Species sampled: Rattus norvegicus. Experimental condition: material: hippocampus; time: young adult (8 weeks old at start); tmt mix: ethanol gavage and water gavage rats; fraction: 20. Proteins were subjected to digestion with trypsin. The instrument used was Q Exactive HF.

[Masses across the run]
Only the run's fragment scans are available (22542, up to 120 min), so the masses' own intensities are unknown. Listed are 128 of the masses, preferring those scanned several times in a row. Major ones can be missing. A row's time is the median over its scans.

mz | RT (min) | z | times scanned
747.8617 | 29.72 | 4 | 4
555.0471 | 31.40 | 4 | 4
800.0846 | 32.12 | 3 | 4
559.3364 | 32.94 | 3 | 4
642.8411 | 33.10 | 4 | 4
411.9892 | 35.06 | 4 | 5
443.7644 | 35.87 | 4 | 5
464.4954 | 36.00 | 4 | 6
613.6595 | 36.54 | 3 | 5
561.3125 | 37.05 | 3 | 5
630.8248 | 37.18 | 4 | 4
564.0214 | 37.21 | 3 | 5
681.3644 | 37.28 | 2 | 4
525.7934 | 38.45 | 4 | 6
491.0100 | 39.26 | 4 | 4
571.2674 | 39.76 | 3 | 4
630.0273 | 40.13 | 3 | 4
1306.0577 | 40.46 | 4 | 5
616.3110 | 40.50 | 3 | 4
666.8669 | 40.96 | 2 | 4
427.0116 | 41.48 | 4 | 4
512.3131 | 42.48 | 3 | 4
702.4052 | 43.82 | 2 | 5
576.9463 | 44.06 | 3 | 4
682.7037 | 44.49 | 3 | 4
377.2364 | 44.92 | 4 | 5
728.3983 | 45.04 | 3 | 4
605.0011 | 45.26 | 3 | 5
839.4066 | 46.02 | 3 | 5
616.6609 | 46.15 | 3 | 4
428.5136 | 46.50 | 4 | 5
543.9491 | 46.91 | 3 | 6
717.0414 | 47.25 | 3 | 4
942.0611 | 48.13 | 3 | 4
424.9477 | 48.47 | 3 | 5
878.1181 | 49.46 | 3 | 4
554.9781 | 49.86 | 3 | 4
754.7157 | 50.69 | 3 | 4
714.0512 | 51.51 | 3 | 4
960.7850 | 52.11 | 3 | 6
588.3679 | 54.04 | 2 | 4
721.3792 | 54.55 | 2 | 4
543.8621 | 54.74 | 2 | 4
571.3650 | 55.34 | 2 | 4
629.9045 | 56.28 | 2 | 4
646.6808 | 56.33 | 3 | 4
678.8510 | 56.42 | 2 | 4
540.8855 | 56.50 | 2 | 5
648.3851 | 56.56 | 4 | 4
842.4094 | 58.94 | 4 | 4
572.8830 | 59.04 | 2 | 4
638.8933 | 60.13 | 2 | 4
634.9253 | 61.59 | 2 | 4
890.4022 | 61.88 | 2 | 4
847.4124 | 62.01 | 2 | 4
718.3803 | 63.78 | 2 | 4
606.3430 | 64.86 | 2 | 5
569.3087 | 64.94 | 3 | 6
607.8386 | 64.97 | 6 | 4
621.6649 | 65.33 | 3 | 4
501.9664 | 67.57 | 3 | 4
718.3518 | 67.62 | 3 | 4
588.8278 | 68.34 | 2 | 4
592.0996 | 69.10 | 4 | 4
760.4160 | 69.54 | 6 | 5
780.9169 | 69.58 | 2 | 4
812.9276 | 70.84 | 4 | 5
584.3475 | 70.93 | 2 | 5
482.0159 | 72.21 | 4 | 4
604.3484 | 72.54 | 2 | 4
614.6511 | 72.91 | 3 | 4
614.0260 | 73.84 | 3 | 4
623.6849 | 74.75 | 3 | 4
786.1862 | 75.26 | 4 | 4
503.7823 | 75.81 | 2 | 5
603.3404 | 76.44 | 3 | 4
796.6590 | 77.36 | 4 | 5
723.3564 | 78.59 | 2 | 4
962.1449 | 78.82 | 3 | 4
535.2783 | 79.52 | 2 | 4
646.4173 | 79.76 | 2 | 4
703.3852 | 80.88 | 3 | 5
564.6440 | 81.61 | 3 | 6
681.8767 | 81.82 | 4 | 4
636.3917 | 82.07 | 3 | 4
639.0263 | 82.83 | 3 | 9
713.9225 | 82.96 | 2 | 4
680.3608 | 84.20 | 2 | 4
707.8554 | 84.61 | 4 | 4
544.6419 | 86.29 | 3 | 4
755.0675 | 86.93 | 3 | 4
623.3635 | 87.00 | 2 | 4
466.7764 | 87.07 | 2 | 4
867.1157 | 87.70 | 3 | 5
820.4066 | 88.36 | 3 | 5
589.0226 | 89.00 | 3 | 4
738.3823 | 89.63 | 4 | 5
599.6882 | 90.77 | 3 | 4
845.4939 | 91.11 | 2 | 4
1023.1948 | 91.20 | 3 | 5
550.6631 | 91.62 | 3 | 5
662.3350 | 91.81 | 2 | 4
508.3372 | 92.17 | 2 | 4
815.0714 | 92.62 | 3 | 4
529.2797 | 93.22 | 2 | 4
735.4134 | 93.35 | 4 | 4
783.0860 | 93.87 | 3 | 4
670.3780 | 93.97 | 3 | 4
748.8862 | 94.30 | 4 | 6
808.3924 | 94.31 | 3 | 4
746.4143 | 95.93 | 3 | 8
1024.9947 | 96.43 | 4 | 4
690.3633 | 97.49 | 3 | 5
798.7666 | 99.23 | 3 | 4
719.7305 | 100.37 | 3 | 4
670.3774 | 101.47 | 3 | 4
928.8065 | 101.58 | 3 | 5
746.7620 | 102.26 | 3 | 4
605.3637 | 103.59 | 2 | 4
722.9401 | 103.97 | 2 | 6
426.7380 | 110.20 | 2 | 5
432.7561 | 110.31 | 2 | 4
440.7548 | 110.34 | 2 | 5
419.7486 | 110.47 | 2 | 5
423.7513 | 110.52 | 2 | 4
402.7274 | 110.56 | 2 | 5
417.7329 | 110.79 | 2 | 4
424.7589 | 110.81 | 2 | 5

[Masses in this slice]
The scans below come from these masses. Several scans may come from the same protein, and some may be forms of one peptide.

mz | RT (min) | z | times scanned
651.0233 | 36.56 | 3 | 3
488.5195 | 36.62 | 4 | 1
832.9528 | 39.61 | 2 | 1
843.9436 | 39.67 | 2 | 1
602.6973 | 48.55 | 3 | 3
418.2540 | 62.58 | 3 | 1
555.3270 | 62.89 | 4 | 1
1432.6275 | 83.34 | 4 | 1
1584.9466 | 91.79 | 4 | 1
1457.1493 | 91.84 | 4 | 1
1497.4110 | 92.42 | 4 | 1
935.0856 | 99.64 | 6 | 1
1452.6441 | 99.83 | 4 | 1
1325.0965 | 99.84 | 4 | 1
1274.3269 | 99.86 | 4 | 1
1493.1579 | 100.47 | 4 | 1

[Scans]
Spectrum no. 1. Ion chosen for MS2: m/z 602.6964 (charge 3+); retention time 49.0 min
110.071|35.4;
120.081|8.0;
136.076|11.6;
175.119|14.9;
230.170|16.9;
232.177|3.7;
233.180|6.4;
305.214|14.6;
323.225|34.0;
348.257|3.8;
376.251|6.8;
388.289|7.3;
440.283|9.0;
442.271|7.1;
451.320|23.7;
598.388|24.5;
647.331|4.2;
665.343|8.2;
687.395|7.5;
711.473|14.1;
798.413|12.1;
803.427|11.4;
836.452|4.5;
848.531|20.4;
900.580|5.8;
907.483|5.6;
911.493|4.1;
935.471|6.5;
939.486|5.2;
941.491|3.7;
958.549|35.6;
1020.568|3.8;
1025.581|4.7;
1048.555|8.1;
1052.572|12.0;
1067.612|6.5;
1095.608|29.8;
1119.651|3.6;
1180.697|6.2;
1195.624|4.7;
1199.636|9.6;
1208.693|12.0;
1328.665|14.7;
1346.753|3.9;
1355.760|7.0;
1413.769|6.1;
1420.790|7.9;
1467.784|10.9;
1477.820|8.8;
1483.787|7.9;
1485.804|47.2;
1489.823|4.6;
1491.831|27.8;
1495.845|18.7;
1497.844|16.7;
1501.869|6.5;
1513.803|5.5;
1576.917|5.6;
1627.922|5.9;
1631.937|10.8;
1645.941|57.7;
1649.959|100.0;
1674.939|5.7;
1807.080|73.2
Assignments: nothing assigned
Rank 1: unknown

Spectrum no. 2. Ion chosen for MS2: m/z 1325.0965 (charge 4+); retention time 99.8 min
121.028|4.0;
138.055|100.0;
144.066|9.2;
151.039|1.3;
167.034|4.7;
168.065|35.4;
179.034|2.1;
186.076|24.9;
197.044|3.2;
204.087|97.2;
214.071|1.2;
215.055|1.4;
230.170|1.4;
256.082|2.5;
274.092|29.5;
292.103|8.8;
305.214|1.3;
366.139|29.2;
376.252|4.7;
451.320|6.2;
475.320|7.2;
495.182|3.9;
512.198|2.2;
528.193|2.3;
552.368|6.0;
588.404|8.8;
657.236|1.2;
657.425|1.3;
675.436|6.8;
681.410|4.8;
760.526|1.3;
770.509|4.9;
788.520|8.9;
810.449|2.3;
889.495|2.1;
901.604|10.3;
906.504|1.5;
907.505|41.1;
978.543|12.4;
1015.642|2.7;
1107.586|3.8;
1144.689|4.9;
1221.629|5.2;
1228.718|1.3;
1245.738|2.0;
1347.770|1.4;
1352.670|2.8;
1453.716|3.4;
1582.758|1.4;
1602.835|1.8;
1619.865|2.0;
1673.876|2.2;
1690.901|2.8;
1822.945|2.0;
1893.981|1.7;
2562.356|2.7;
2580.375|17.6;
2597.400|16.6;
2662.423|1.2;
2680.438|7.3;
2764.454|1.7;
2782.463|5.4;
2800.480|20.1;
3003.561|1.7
Assignments:
- y1, 451.320
- y2, 552.368
- y3, 681.410
- y4, 810.449
- y5, 907.505
- y6, 978.543
- y7, 1107.586
- y8, 1221.629
- y9, 1352.670
- y10, 1453.716
- y11, 1582.758
- b1, 376.252
- b2, 475.320
- b3, 588.404
- b4, 675.436
- b5, 788.520
- b6, 901.604
- b7, 1015.642
- b8, 1144.689
- b9, 1245.738
- b12, 1619.865
- b13, 1690.901
- y5-H2O, 889.495
- b4-H2O, 657.425
- b5-H2O, 770.509
- b9-NH3, 1228.718
- b12-NH3, 1602.835
- b13-NH3, 1673.876
- a5, 760.526
- oxonium HexNAc fragment, 138.055
- oxonium HexNAc fragment, 144.066
- oxonium HexNAc-2H2O, 168.065
- oxonium HexNAc-H2O, 186.076
- oxonium HexNAc, 204.087
- oxonium NeuAc-H2O, 274.092
- oxonium NeuAc, 292.103
- oxonium HexHexNAc, 366.139
- oxonium HexHexNAcFuc, 512.198
- oxonium Hex2HexNAc, 528.193
- oxonium HexHexNAcNeuAc, 657.236
- Y0, 2597.400
- Y1, 2800.480
- Y2, 3003.561
- whole tag, 305.214
Rank 1: (+304.21)-AVISLLNETMNEAPEETK(+304.21) plus an N-glycan near 2700 Da; its composition is open [good, 90%]
From: Excitatory amino acid transporter 2 (Slc1a2, P31596)

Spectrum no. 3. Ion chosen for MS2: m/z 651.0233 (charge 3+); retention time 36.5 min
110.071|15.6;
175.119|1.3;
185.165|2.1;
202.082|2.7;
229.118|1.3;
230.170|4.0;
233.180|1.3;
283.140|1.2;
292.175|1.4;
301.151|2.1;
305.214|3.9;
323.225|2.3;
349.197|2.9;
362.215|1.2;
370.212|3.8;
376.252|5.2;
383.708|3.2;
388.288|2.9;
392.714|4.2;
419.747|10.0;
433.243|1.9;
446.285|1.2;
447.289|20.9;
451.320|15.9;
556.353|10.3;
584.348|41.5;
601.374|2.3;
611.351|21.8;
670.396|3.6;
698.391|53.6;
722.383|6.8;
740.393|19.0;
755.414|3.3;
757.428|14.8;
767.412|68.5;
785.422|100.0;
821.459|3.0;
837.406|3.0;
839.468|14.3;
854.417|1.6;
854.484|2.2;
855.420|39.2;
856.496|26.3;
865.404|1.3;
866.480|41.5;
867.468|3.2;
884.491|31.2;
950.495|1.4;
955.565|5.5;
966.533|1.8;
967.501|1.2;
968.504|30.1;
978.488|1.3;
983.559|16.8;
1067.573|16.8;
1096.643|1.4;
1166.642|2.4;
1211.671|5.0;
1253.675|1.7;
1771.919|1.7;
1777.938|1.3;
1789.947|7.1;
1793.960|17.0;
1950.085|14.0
Assignments:
- y1, 451.320
- y2, 611.351
- y3, 740.393
- y4, 855.420
- y5, 968.504
- y6, 1067.573
- y7, 1166.642
- y8, 1253.675
- b1, 376.252
- b2, 447.289
- b3, 584.348
- b4, 698.391
- b5, 785.422
- b6, 884.491
- b7, 983.559
- b8, 1096.643
- b9, 1211.671
- y3-H2O, 722.383
- y4-H2O, 837.406
- y5-H2O, 950.495
- b5-H2O, 767.412
- b6-H2O, 866.480
- b6-NH3, 867.468
- b7-NH3, 966.533
- a3, 556.353
- a4, 670.396
- a5, 757.428
- a6, 856.496
- a7, 955.565
- int NS, 202.082
- int ID, 229.118
- int NSV-H2O, 283.140
- int NSV, 301.151
- Imm-H, 110.071
- whole tag, 305.214
Rank 1: (+304.21)-AAHNSVVIDEC(+57.02)K(+304.21) [firm, 99%]
From: Excitatory amino acid transporter 2 (Slc1a2, P31596)

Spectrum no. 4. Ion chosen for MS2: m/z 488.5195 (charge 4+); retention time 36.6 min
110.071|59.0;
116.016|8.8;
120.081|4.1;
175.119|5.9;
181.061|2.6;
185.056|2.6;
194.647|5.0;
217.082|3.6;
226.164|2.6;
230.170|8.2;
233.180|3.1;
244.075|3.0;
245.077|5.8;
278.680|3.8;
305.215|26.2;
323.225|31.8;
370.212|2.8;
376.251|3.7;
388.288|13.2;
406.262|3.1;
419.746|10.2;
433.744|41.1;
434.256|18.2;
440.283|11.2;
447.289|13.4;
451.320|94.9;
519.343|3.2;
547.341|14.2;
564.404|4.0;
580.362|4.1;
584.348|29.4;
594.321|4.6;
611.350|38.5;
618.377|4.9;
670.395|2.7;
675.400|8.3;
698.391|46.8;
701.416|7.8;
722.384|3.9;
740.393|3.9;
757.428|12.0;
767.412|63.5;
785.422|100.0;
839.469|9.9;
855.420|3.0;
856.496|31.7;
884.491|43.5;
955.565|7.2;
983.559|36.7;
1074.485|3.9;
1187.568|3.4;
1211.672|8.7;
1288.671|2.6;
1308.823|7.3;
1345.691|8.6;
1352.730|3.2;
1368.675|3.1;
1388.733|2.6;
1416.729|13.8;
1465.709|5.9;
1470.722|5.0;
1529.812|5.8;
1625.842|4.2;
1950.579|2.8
Same neutral mass as scan 3, in a different charge state and at about the same time. Shared peaks include scan 3's b5, b6, b7, b9, y1, y2, y3 and y4.
Assignments:
- y1, 451.320
- y1++, 226.164
- y2, 611.350
- y3, 740.393
- y4, 855.420
- b1, 376.251
- b2, 447.289
- b3, 584.348
- b4, 698.391
- b5, 785.422
- b6, 884.491
- b7, 983.559
- b9, 1211.672
- y2-NH3, 594.321
- y3-H2O, 722.384
- b5-H2O, 767.412
- b6-H2O++, 433.744
- a4, 670.395
- a5, 757.428
- a6, 856.496
- a7, 955.565
- int DE-CO, 217.082
- int DE, 245.077
- Imm-H, 110.071
- whole tag, 305.215
Rank 1: (+304.21)-AAHNSVVIDEC(+57.02)K(+304.21) [firm, 99%]
From: Excitatory amino acid transporter 2 (Slc1a2, P31596)

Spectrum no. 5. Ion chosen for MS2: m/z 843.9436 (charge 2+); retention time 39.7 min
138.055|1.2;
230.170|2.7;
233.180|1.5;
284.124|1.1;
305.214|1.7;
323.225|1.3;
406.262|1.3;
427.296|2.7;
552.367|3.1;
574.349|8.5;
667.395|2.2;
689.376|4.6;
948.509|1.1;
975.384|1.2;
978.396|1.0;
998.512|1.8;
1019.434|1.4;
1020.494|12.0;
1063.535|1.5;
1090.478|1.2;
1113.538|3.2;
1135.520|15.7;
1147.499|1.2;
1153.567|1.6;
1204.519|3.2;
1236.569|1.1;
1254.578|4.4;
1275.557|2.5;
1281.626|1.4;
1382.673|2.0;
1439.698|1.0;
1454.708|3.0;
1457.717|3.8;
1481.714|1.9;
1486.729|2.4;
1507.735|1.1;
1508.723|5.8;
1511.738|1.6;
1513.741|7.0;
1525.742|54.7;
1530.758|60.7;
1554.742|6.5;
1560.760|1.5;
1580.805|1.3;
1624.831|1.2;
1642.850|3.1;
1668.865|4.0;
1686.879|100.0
Assignments:
- y2, 552.367
- y3, 667.395
- y7, 1153.567
- y8, 1281.626
- b1, 406.262
- b6, 1020.494
- b7, 1135.520
- b8, 1236.569
- p, 1686.879
- whole tag, 305.214
Rank 1: (+304.21)-TQSVYDDTK(+304.21), carrying a sodium ion in place of a proton (+21.982 Da) at an undetermined site [tentative, 40%]; something else [tentative, 60%]
From: Excitatory amino acid transporter 2 (Slc1a2, P31596), if the peptide is right

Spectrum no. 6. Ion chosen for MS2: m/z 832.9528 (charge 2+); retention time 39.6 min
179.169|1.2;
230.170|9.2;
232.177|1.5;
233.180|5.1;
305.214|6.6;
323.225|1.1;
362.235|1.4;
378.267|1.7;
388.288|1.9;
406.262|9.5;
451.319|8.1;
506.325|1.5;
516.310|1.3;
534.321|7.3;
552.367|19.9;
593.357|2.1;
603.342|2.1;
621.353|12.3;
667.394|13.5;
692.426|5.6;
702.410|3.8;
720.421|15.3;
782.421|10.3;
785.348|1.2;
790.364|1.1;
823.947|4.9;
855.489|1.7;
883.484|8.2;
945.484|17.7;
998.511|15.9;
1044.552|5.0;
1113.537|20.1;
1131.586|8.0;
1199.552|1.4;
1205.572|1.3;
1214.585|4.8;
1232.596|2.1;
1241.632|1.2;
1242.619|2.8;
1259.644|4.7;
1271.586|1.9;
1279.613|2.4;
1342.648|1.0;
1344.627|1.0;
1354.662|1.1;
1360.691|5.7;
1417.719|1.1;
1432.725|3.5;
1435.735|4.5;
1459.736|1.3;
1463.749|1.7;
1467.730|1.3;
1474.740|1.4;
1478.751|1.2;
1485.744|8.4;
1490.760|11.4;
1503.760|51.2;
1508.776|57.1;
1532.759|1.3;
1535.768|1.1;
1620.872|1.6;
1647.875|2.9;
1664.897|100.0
Assignments:
- y1, 451.319
- y2, 552.367
- y3, 667.394
- y4, 782.421
- y5, 945.484
- y6, 1044.552
- y7, 1131.586
- y8, 1259.644
- b1, 406.262
- b2, 534.321
- b3, 621.353
- b4, 720.421
- b5, 883.484
- b6, 998.511
- b7, 1113.537
- b8, 1214.585
- y8-H2O, 1241.632
- y8-NH3, 1242.619
- b2-H2O, 516.310
- b3-H2O, 603.342
- b4-H2O, 702.410
- a1, 378.267
- a2, 506.325
- a3, 593.357
- a4, 692.426
- a5, 855.489
- p-H2O++, 823.947
- p, 1664.897
- whole tag, 305.214
Rank 1: (+304.21)-TQSVYDDTK(+304.21) [firm, 99%]
From: Excitatory amino acid transporter 2 (Slc1a2, P31596)

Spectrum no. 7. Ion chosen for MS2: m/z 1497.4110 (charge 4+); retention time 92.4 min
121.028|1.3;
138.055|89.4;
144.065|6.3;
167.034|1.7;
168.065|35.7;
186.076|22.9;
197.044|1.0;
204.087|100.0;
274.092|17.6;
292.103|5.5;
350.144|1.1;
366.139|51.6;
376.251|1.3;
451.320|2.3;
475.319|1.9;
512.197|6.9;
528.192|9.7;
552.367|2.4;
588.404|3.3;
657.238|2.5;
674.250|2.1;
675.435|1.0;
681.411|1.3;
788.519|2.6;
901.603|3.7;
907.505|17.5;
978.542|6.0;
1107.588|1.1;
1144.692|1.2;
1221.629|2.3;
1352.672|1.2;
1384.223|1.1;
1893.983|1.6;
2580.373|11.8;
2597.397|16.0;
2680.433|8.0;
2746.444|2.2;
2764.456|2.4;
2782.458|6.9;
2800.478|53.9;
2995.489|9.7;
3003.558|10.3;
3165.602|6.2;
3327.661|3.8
Assignments:
- y1, 451.320
- y2, 552.367
- y3, 681.411
- y5, 907.505
- y6, 978.542
- y7, 1107.588
- y8, 1221.629
- y9, 1352.672
- b1, 376.251
- b2, 475.319
- b3, 588.404
- b4, 675.435
- b5, 788.519
- b6, 901.603
- b8, 1144.692
- oxonium HexNAc fragment, 138.055
- oxonium HexNAc fragment, 144.065
- oxonium HexNAc-2H2O, 168.065
- oxonium HexNAc-H2O, 186.076
- oxonium HexNAc, 204.087
- oxonium NeuAc-H2O, 274.092
- oxonium NeuAc, 292.103
- oxonium HexHexNAc, 366.139
- oxonium HexHexNAcFuc, 512.197
- oxonium Hex2HexNAc, 528.192
- oxonium HexHexNAcNeuAc, 657.238
- Y0, 2597.397
- Y1, 2800.478
- Y2, 3003.558
- Y3, 3165.602
- Y4, 3327.661
Rank 1: (+304.21)-AVISLLNETMNEAPEETK(+304.21) with an N-glycan of about 3389 Da, composition not settled [good, 90%]
From: Excitatory amino acid transporter 2 (Slc1a2, P31596)

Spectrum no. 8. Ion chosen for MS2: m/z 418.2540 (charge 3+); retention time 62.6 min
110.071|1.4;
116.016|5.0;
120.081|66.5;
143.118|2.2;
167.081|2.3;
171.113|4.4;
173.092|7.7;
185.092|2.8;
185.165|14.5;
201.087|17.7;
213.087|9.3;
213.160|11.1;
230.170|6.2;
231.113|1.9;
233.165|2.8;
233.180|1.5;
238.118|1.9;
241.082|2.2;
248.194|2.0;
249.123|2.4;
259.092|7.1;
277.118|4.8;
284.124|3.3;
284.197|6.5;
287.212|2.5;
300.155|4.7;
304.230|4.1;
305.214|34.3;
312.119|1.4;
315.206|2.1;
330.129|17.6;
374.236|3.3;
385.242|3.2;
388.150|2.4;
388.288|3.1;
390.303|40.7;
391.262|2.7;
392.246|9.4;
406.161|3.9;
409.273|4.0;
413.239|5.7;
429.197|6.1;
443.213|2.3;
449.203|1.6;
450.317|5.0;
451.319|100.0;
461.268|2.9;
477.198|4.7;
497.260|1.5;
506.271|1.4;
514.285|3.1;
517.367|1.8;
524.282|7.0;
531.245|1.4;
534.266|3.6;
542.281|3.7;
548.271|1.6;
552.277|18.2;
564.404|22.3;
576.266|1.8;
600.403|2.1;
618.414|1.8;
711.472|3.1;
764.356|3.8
Assignments:
- y1, 451.319
- y2, 564.404
- y3, 711.472
- b2, 213.160
- b3, 284.197
- b4, 413.239
- b5, 542.281
- a2, 185.165
- a4, 385.242
- a5, 514.285
- int VA-CO, 143.118
- int VA, 171.113
- int AE-CO, 173.092
- int AE, 201.087
- int EE-H2O, 241.082
- int EF-CO, 249.123
- int EE, 259.092
- int EF, 277.118
- int VAE, 300.155
- int AEE-H2O, 312.119
- int AEE, 330.129
- int EEF-H2O, 388.150
- int EEF, 406.161
- int VAEE, 429.197
- int AEEF, 477.198
- Imm-F, 120.081
- whole tag, 305.214
Rank 1: IVAEEFLK(+304.21) [firm, 99%]
From: Actin-related protein 2/3 complex subunit 4 (Arpc4, A0ABK0LGG8)

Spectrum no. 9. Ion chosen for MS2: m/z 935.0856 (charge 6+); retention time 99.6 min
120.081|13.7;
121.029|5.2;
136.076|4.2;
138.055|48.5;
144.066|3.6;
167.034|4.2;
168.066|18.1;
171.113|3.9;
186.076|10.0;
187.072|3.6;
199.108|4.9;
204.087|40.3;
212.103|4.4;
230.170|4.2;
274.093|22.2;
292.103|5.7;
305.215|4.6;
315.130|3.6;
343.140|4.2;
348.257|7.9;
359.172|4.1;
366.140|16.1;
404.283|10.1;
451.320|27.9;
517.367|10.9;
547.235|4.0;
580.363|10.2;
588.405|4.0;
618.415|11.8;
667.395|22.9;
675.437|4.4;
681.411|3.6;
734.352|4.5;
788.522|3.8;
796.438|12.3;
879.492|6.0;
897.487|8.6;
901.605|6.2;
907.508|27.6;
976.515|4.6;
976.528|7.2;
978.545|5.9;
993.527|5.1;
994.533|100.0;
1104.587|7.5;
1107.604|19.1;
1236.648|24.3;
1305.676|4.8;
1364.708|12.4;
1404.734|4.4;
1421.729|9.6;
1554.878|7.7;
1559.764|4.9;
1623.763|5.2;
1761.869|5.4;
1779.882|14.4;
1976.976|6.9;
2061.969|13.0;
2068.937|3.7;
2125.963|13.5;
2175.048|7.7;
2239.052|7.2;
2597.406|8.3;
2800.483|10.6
Assignments:
- y1, 451.320
- y3, 681.411
- y5, 907.508
- y6, 978.545
- b3, 588.405
- b4, 675.437
- b5, 788.522
- b6, 901.605
- a1, 348.257
- oxonium HexNAc fragment, 138.055
- oxonium HexNAc fragment, 144.066
- oxonium HexNAc-2H2O, 168.066
- oxonium HexNAc-H2O, 186.076
- oxonium HexNAc, 204.087
- oxonium NeuAc-H2O, 274.093
- oxonium NeuAc, 292.103
- oxonium HexHexNAc, 366.140
- Y0, 2597.406
- Y1, 2800.483
- int NEA, 315.130
- whole tag, 305.215
Rank 1: (+304.21)-AVISLLN(+3007.06)ETMNEAPEETK(+304.21) via the M+1 peak [good, 90%]
From: Excitatory amino acid transporter 2 (Slc1a2, P31596)

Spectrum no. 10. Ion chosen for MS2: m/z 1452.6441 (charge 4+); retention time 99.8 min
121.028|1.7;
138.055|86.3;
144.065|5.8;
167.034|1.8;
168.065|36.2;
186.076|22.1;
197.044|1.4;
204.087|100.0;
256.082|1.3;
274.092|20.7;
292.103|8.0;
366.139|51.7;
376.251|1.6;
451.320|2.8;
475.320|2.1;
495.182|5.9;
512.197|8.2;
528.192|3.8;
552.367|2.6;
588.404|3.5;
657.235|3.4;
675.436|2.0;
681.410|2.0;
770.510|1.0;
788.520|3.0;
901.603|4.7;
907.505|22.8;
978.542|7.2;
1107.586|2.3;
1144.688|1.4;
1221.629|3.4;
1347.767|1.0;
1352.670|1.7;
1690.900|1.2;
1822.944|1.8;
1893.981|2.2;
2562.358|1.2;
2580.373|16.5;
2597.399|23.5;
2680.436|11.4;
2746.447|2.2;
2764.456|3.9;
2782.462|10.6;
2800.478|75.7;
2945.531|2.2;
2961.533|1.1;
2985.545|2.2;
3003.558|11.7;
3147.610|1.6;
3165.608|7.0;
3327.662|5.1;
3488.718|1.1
Assignments:
- y1, 451.320
- y2, 552.367
- y3, 681.410
- y5, 907.505
- y6, 978.542
- y7, 1107.586
- y8, 1221.629
- y9, 1352.670
- b1, 376.251
- b2, 475.320
- b3, 588.404
- b4, 675.436
- b5, 788.520
- b6, 901.603
- b8, 1144.688
- b13, 1690.900
- b5-H2O, 770.510
- oxonium HexNAc fragment, 138.055
- oxonium HexNAc fragment, 144.065
- oxonium HexNAc-2H2O, 168.065
- oxonium HexNAc-H2O, 186.076
- oxonium HexNAc, 204.087
- oxonium NeuAc-H2O, 274.092
- oxonium NeuAc, 292.103
- oxonium HexHexNAc, 366.139
- oxonium HexHexNAcFuc, 512.197
- oxonium Hex2HexNAc, 528.192
- oxonium HexHexNAcNeuAc, 657.235
- Y0, 2597.399
- Y1, 2800.478
- Y2, 3003.558
- Y3, 3165.608
- Y4, 3327.662
Rank 1: (+304.21)-AVISLLN(+3210.14)ETMNEAPEETK(+304.21) [good, 90%]
From: Excitatory amino acid transporter 2 (Slc1a2, P31596)

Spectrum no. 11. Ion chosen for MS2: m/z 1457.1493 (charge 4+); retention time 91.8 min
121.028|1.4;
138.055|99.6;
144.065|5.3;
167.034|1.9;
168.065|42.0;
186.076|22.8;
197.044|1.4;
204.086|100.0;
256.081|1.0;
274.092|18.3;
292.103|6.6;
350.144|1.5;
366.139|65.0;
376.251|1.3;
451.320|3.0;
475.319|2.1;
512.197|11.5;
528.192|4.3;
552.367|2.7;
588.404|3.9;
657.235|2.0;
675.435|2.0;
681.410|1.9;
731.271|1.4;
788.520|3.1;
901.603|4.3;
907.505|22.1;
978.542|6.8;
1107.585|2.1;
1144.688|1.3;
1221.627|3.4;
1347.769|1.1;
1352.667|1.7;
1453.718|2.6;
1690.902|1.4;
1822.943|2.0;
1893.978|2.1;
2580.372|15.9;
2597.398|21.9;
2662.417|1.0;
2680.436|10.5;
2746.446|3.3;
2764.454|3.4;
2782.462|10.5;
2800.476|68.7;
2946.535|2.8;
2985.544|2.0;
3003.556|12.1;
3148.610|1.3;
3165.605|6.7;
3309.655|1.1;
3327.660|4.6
Assignments:
- y1, 451.320
- y2, 552.367
- y3, 681.410
- y5, 907.505
- y6, 978.542
- y7, 1107.585
- y8, 1221.627
- y9, 1352.667
- y10, 1453.718
- b1, 376.251
- b2, 475.319
- b3, 588.404
- b4, 675.435
- b5, 788.520
- b6, 901.603
- b8, 1144.688
- b13, 1690.902
- oxonium HexNAc fragment, 138.055
- oxonium HexNAc fragment, 144.065
- oxonium HexNAc-2H2O, 168.065
- oxonium HexNAc-H2O, 186.076
- oxonium HexNAc, 204.086
- oxonium NeuAc-H2O, 274.092
- oxonium NeuAc, 292.103
- oxonium HexHexNAc, 366.139
- oxonium HexHexNAcFuc, 512.197
- oxonium Hex2HexNAc, 528.192
- oxonium HexHexNAcNeuAc, 657.235
- Y0, 2597.398
- Y1, 2800.476
- Y1+Fuc, 2946.535
- Y2, 3003.556
- Y3, 3165.605
- Y4, 3327.660
Rank 1: (+304.21)-AVISLLNETMNEAPEETK(+304.21), glycosylated (about 3227 Da of glycan, composition uncertain), taking the precursor as the M+1 isotope peak [good, 90%]
From: Excitatory amino acid transporter 2 (Slc1a2, P31596)

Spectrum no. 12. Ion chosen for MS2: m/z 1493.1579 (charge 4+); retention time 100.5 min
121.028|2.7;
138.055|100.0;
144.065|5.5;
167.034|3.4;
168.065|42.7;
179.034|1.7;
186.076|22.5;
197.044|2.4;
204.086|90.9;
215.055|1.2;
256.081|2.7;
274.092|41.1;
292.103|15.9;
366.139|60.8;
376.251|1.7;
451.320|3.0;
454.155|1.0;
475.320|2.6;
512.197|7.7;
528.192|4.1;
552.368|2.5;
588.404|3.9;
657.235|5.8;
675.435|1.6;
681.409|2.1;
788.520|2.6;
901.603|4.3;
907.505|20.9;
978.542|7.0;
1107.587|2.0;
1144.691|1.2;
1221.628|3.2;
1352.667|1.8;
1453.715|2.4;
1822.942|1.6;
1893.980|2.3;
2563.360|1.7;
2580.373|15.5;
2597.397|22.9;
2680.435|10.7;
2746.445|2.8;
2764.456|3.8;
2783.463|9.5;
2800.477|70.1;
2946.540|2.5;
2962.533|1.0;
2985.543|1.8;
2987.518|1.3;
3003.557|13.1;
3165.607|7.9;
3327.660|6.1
Assignments:
- y1, 451.320
- y2, 552.368
- y3, 681.409
- y5, 907.505
- y6, 978.542
- y7, 1107.587
- y8, 1221.628
- y9, 1352.667
- y10, 1453.715
- b1, 376.251
- b2, 475.320
- b3, 588.404
- b4, 675.435
- b5, 788.520
- b6, 901.603
- b8, 1144.691
- oxonium HexNAc fragment, 138.055
- oxonium HexNAc fragment, 144.065
- oxonium HexNAc-2H2O, 168.065
- oxonium HexNAc-H2O, 186.076
- oxonium HexNAc, 204.086
- oxonium NeuAc-H2O, 274.092
- oxonium NeuAc, 292.103
- oxonium HexHexNAc, 366.139
- oxonium HexHexNAcFuc, 512.197
- oxonium Hex2HexNAc, 528.192
- oxonium HexHexNAcNeuAc, 657.235
- Y0, 2597.397
- Y1, 2800.477
- Y1+Fuc, 2946.540
- Y2, 3003.557
- Y3, 3165.607
- Y4, 3327.660
Rank 1: (+304.21)-AVISLLN(+3372.19)ETMNEAPEETK(+304.21) [good, 90%]
From: Excitatory amino acid transporter 2 (Slc1a2, P31596)

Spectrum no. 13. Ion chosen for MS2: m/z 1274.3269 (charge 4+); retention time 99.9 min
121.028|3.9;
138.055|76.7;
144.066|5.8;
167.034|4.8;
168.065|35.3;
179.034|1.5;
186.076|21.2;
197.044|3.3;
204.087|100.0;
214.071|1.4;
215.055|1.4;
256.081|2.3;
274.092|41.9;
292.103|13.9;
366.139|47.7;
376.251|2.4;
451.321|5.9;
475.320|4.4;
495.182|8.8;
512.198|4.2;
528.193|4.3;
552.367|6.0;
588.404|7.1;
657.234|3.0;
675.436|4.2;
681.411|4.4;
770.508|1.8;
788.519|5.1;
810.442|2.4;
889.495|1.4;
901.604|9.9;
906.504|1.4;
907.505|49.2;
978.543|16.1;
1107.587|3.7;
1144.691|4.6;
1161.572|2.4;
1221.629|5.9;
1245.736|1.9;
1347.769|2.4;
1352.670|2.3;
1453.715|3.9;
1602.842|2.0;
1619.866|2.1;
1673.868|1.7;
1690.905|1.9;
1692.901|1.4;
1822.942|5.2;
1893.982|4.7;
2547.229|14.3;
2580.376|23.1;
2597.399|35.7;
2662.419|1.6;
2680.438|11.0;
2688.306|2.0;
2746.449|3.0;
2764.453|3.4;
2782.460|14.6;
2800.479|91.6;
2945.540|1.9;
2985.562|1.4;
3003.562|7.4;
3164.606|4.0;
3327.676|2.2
Assignments:
- y1, 451.321
- y2, 552.367
- y3, 681.411
- y5, 907.505
- y6, 978.543
- y7, 1107.587
- y8, 1221.629
- y9, 1352.670
- y10, 1453.715
- b1, 376.251
- b2, 475.320
- b3, 588.404
- b4, 675.436
- b5, 788.519
- b6, 901.604
- b8, 1144.691
- b9, 1245.736
- b12, 1619.866
- b13, 1690.905
- y5-H2O, 889.495
- b5-H2O, 770.508
- b12-NH3, 1602.842
- b13-NH3, 1673.868
- oxonium HexNAc fragment, 138.055
- oxonium HexNAc fragment, 144.066
- oxonium HexNAc-2H2O, 168.065
- oxonium HexNAc-H2O, 186.076
- oxonium HexNAc, 204.087
- oxonium HexHexNAc, 366.139
- oxonium HexHexNAcFuc, 512.198
- oxonium Hex2HexNAc, 528.193
- Y0, 2597.399
- Y1, 2800.479
- Y2, 3003.562
- Y4, 3327.676
Rank 1: (+304.21)-AVISLLNETMNEAPEETK(+304.21) carrying about 2497 Da of N-glycan of unsettled composition [good, 90%]
From: Excitatory amino acid transporter 2 (Slc1a2, P31596)

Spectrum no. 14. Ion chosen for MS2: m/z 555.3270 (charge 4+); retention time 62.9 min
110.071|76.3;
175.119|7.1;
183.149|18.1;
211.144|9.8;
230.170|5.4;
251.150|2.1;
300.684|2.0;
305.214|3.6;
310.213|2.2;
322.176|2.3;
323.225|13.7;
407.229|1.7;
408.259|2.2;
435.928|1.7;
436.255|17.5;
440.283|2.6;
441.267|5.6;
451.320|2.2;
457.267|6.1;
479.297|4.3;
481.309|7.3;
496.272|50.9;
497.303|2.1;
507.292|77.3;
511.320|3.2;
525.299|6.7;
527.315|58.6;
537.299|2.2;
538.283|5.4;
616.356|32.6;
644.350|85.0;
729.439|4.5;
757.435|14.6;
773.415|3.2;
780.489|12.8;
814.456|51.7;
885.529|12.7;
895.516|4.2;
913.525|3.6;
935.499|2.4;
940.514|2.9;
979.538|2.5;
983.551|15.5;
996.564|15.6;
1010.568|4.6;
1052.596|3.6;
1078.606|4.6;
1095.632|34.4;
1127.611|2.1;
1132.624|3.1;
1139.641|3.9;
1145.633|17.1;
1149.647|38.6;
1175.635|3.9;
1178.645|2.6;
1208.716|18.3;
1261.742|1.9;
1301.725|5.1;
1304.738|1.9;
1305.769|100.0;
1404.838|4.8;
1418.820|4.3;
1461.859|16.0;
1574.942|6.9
Assignments: nothing assigned
Rank 1: not identified

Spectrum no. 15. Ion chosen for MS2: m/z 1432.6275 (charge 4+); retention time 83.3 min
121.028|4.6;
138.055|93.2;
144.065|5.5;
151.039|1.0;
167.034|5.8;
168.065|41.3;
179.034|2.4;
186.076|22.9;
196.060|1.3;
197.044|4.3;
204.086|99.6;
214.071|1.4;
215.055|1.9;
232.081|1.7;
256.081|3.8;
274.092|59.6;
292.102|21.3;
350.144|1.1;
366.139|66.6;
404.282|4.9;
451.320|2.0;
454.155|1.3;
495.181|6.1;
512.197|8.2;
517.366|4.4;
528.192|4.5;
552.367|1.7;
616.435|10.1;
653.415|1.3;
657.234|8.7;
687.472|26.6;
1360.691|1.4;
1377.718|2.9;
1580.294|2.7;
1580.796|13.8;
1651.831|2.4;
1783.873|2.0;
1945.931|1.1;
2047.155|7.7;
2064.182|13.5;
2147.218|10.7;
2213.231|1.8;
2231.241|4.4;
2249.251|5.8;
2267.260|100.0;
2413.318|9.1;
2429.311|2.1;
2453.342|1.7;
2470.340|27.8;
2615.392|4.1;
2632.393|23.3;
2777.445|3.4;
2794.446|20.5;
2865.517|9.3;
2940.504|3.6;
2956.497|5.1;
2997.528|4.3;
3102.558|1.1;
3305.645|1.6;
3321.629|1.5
Assignments:
- y1, 451.320
- y2, 552.367
- y3, 653.415
- y10, 1377.718
- b1, 404.282
- b2, 517.366
- b3, 616.435
- b4, 687.472
- y10-NH3, 1360.691
- oxonium HexNAc fragment, 138.055
- oxonium HexNAc fragment, 144.065
- oxonium HexNAc-2H2O, 168.065
- oxonium HexNAc-H2O, 186.076
- oxonium HexNAc, 204.086
- oxonium NeuAc-H2O, 274.092
- oxonium NeuAc, 292.102
- oxonium HexHexNAc, 366.139
- oxonium HexHexNAcFuc, 512.197
- oxonium Hex2HexNAc, 528.192
- oxonium HexHexNAcNeuAc, 657.234
- Y0, 2064.182
- Y1, 2267.260
- Y1+Fuc, 2413.318
- Y2, 2470.340
- Y3, 2632.393
- Y4, 2794.446
- Y5, 2956.497
Rank 1: (+304.21)-VLVAPPSEEAN(+3663.29)TTK(+304.21) [good, 90%]
From: Excitatory amino acid transporter 2 (Slc1a2, P31596)

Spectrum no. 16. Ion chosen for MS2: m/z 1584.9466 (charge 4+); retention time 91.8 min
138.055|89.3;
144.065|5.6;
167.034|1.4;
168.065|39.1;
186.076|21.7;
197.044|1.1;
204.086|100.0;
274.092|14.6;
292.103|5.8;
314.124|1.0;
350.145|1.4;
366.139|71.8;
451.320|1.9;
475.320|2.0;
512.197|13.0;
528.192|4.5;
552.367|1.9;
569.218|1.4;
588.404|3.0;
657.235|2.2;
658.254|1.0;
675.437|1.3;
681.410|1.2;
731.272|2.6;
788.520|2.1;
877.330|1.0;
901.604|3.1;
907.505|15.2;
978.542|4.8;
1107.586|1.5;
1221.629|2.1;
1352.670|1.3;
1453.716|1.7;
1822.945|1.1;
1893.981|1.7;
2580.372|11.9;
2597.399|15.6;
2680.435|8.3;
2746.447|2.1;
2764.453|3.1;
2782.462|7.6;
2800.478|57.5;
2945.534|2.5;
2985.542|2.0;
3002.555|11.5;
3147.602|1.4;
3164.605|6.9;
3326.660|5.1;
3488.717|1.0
Assignments:
- y1, 451.320
- y2, 552.367
- y3, 681.410
- y5, 907.505
- y6, 978.542
- y7, 1107.586
- y8, 1221.629
- y9, 1352.670
- y10, 1453.716
- b2, 475.320
- b3, 588.404
- b4, 675.437
- b5, 788.520
- b6, 901.604
- oxonium HexNAc fragment, 138.055
- oxonium HexNAc fragment, 144.065
- oxonium HexNAc-2H2O, 168.065
- oxonium HexNAc-H2O, 186.076
- oxonium HexNAc, 204.086
- oxonium NeuAc-H2O, 274.092
- oxonium NeuAc, 292.103
- oxonium HexHexNAc, 366.139
- oxonium HexHexNAcFuc, 512.197
- oxonium Hex2HexNAc, 528.192
- oxonium HexHexNAcNeuAc, 657.235
- Y0, 2597.399
- Y1, 2800.478
Rank 1: (+304.21)-AVISLLNETMNEAPEETK(+304.21) carrying about 3738 Da of N-glycan of unsettled composition, taking the precursor as the M+1 isotope peak [good, 90%]
From: Excitatory amino acid transporter 2 (Slc1a2, P31596)

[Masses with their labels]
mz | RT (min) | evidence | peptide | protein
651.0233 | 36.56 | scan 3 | (+304.21)-AAHNSVVIDEC(+57.02)K(+304.21) | Slc1a2
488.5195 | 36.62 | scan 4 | (+304.21)-AAHNSVVIDEC(+57.02)K(+304.21) | Slc1a2
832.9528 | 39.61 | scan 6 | (+304.21)-TQSVYDDTK(+304.21) | Slc1a2
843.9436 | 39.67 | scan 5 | (+304.21)-TQSVYDDTK(+304.21) plus a sodium ion in place of a proton (+21.982 Da), site not determined (only a guess) | Slc1a2, if the peptide is right
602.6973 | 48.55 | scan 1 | not assigned | -
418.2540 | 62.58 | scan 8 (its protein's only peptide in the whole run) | IVAEEFLK(+304.21) | Arpc4 (rests on one peptide)
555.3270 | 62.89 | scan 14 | not assigned | -
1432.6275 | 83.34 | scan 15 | (+304.21)-VLVAPPSEEAN(+3663.29)TTK(+304.21) | Slc1a2
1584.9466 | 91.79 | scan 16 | (+304.21)-AVISLLNETMNEAPEETK(+304.21), glycosylated (about 3738 Da of glycan, composition uncertain), taking the precursor as the M+1 isotope peak | Slc1a2
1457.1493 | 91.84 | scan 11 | (+304.21)-AVISLLNETMNEAPEETK(+304.21) carrying about 3227 Da of N-glycan of unsettled composition, taking the precursor as the M+1 isotope peak | Slc1a2
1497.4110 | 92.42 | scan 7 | (+304.21)-AVISLLNETMNEAPEETK(+304.21) plus an N-glycan near 3389 Da; its composition is open | Slc1a2
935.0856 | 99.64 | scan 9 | (+304.21)-AVISLLN(+3007.06)ETMNEAPEETK(+304.21) via the M+1 peak | Slc1a2
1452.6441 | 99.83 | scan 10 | (+304.21)-AVISLLN(+3210.14)ETMNEAPEETK(+304.21) | Slc1a2
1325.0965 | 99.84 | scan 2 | (+304.21)-AVISLLNETMNEAPEETK(+304.21) plus an N-glycan near 2700 Da; its composition is open | Slc1a2
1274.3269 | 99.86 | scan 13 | (+304.21)-AVISLLNETMNEAPEETK(+304.21) plus an N-glycan near 2497 Da; its composition is open | Slc1a2
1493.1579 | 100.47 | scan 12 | (+304.21)-AVISLLN(+3372.19)ETMNEAPEETK(+304.21) | Slc1a2

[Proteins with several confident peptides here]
- Scans 2, 3, 4, 6, 7, 9, 10, 11, 12, 13, 15 and 16: 4 peptides of Excitatory amino acid transporter 2 (Slc1a2, P31596). These scans cover residues 195-226, 518-526 and 539-550 of its 573 residues. Scan 5 may belong here too.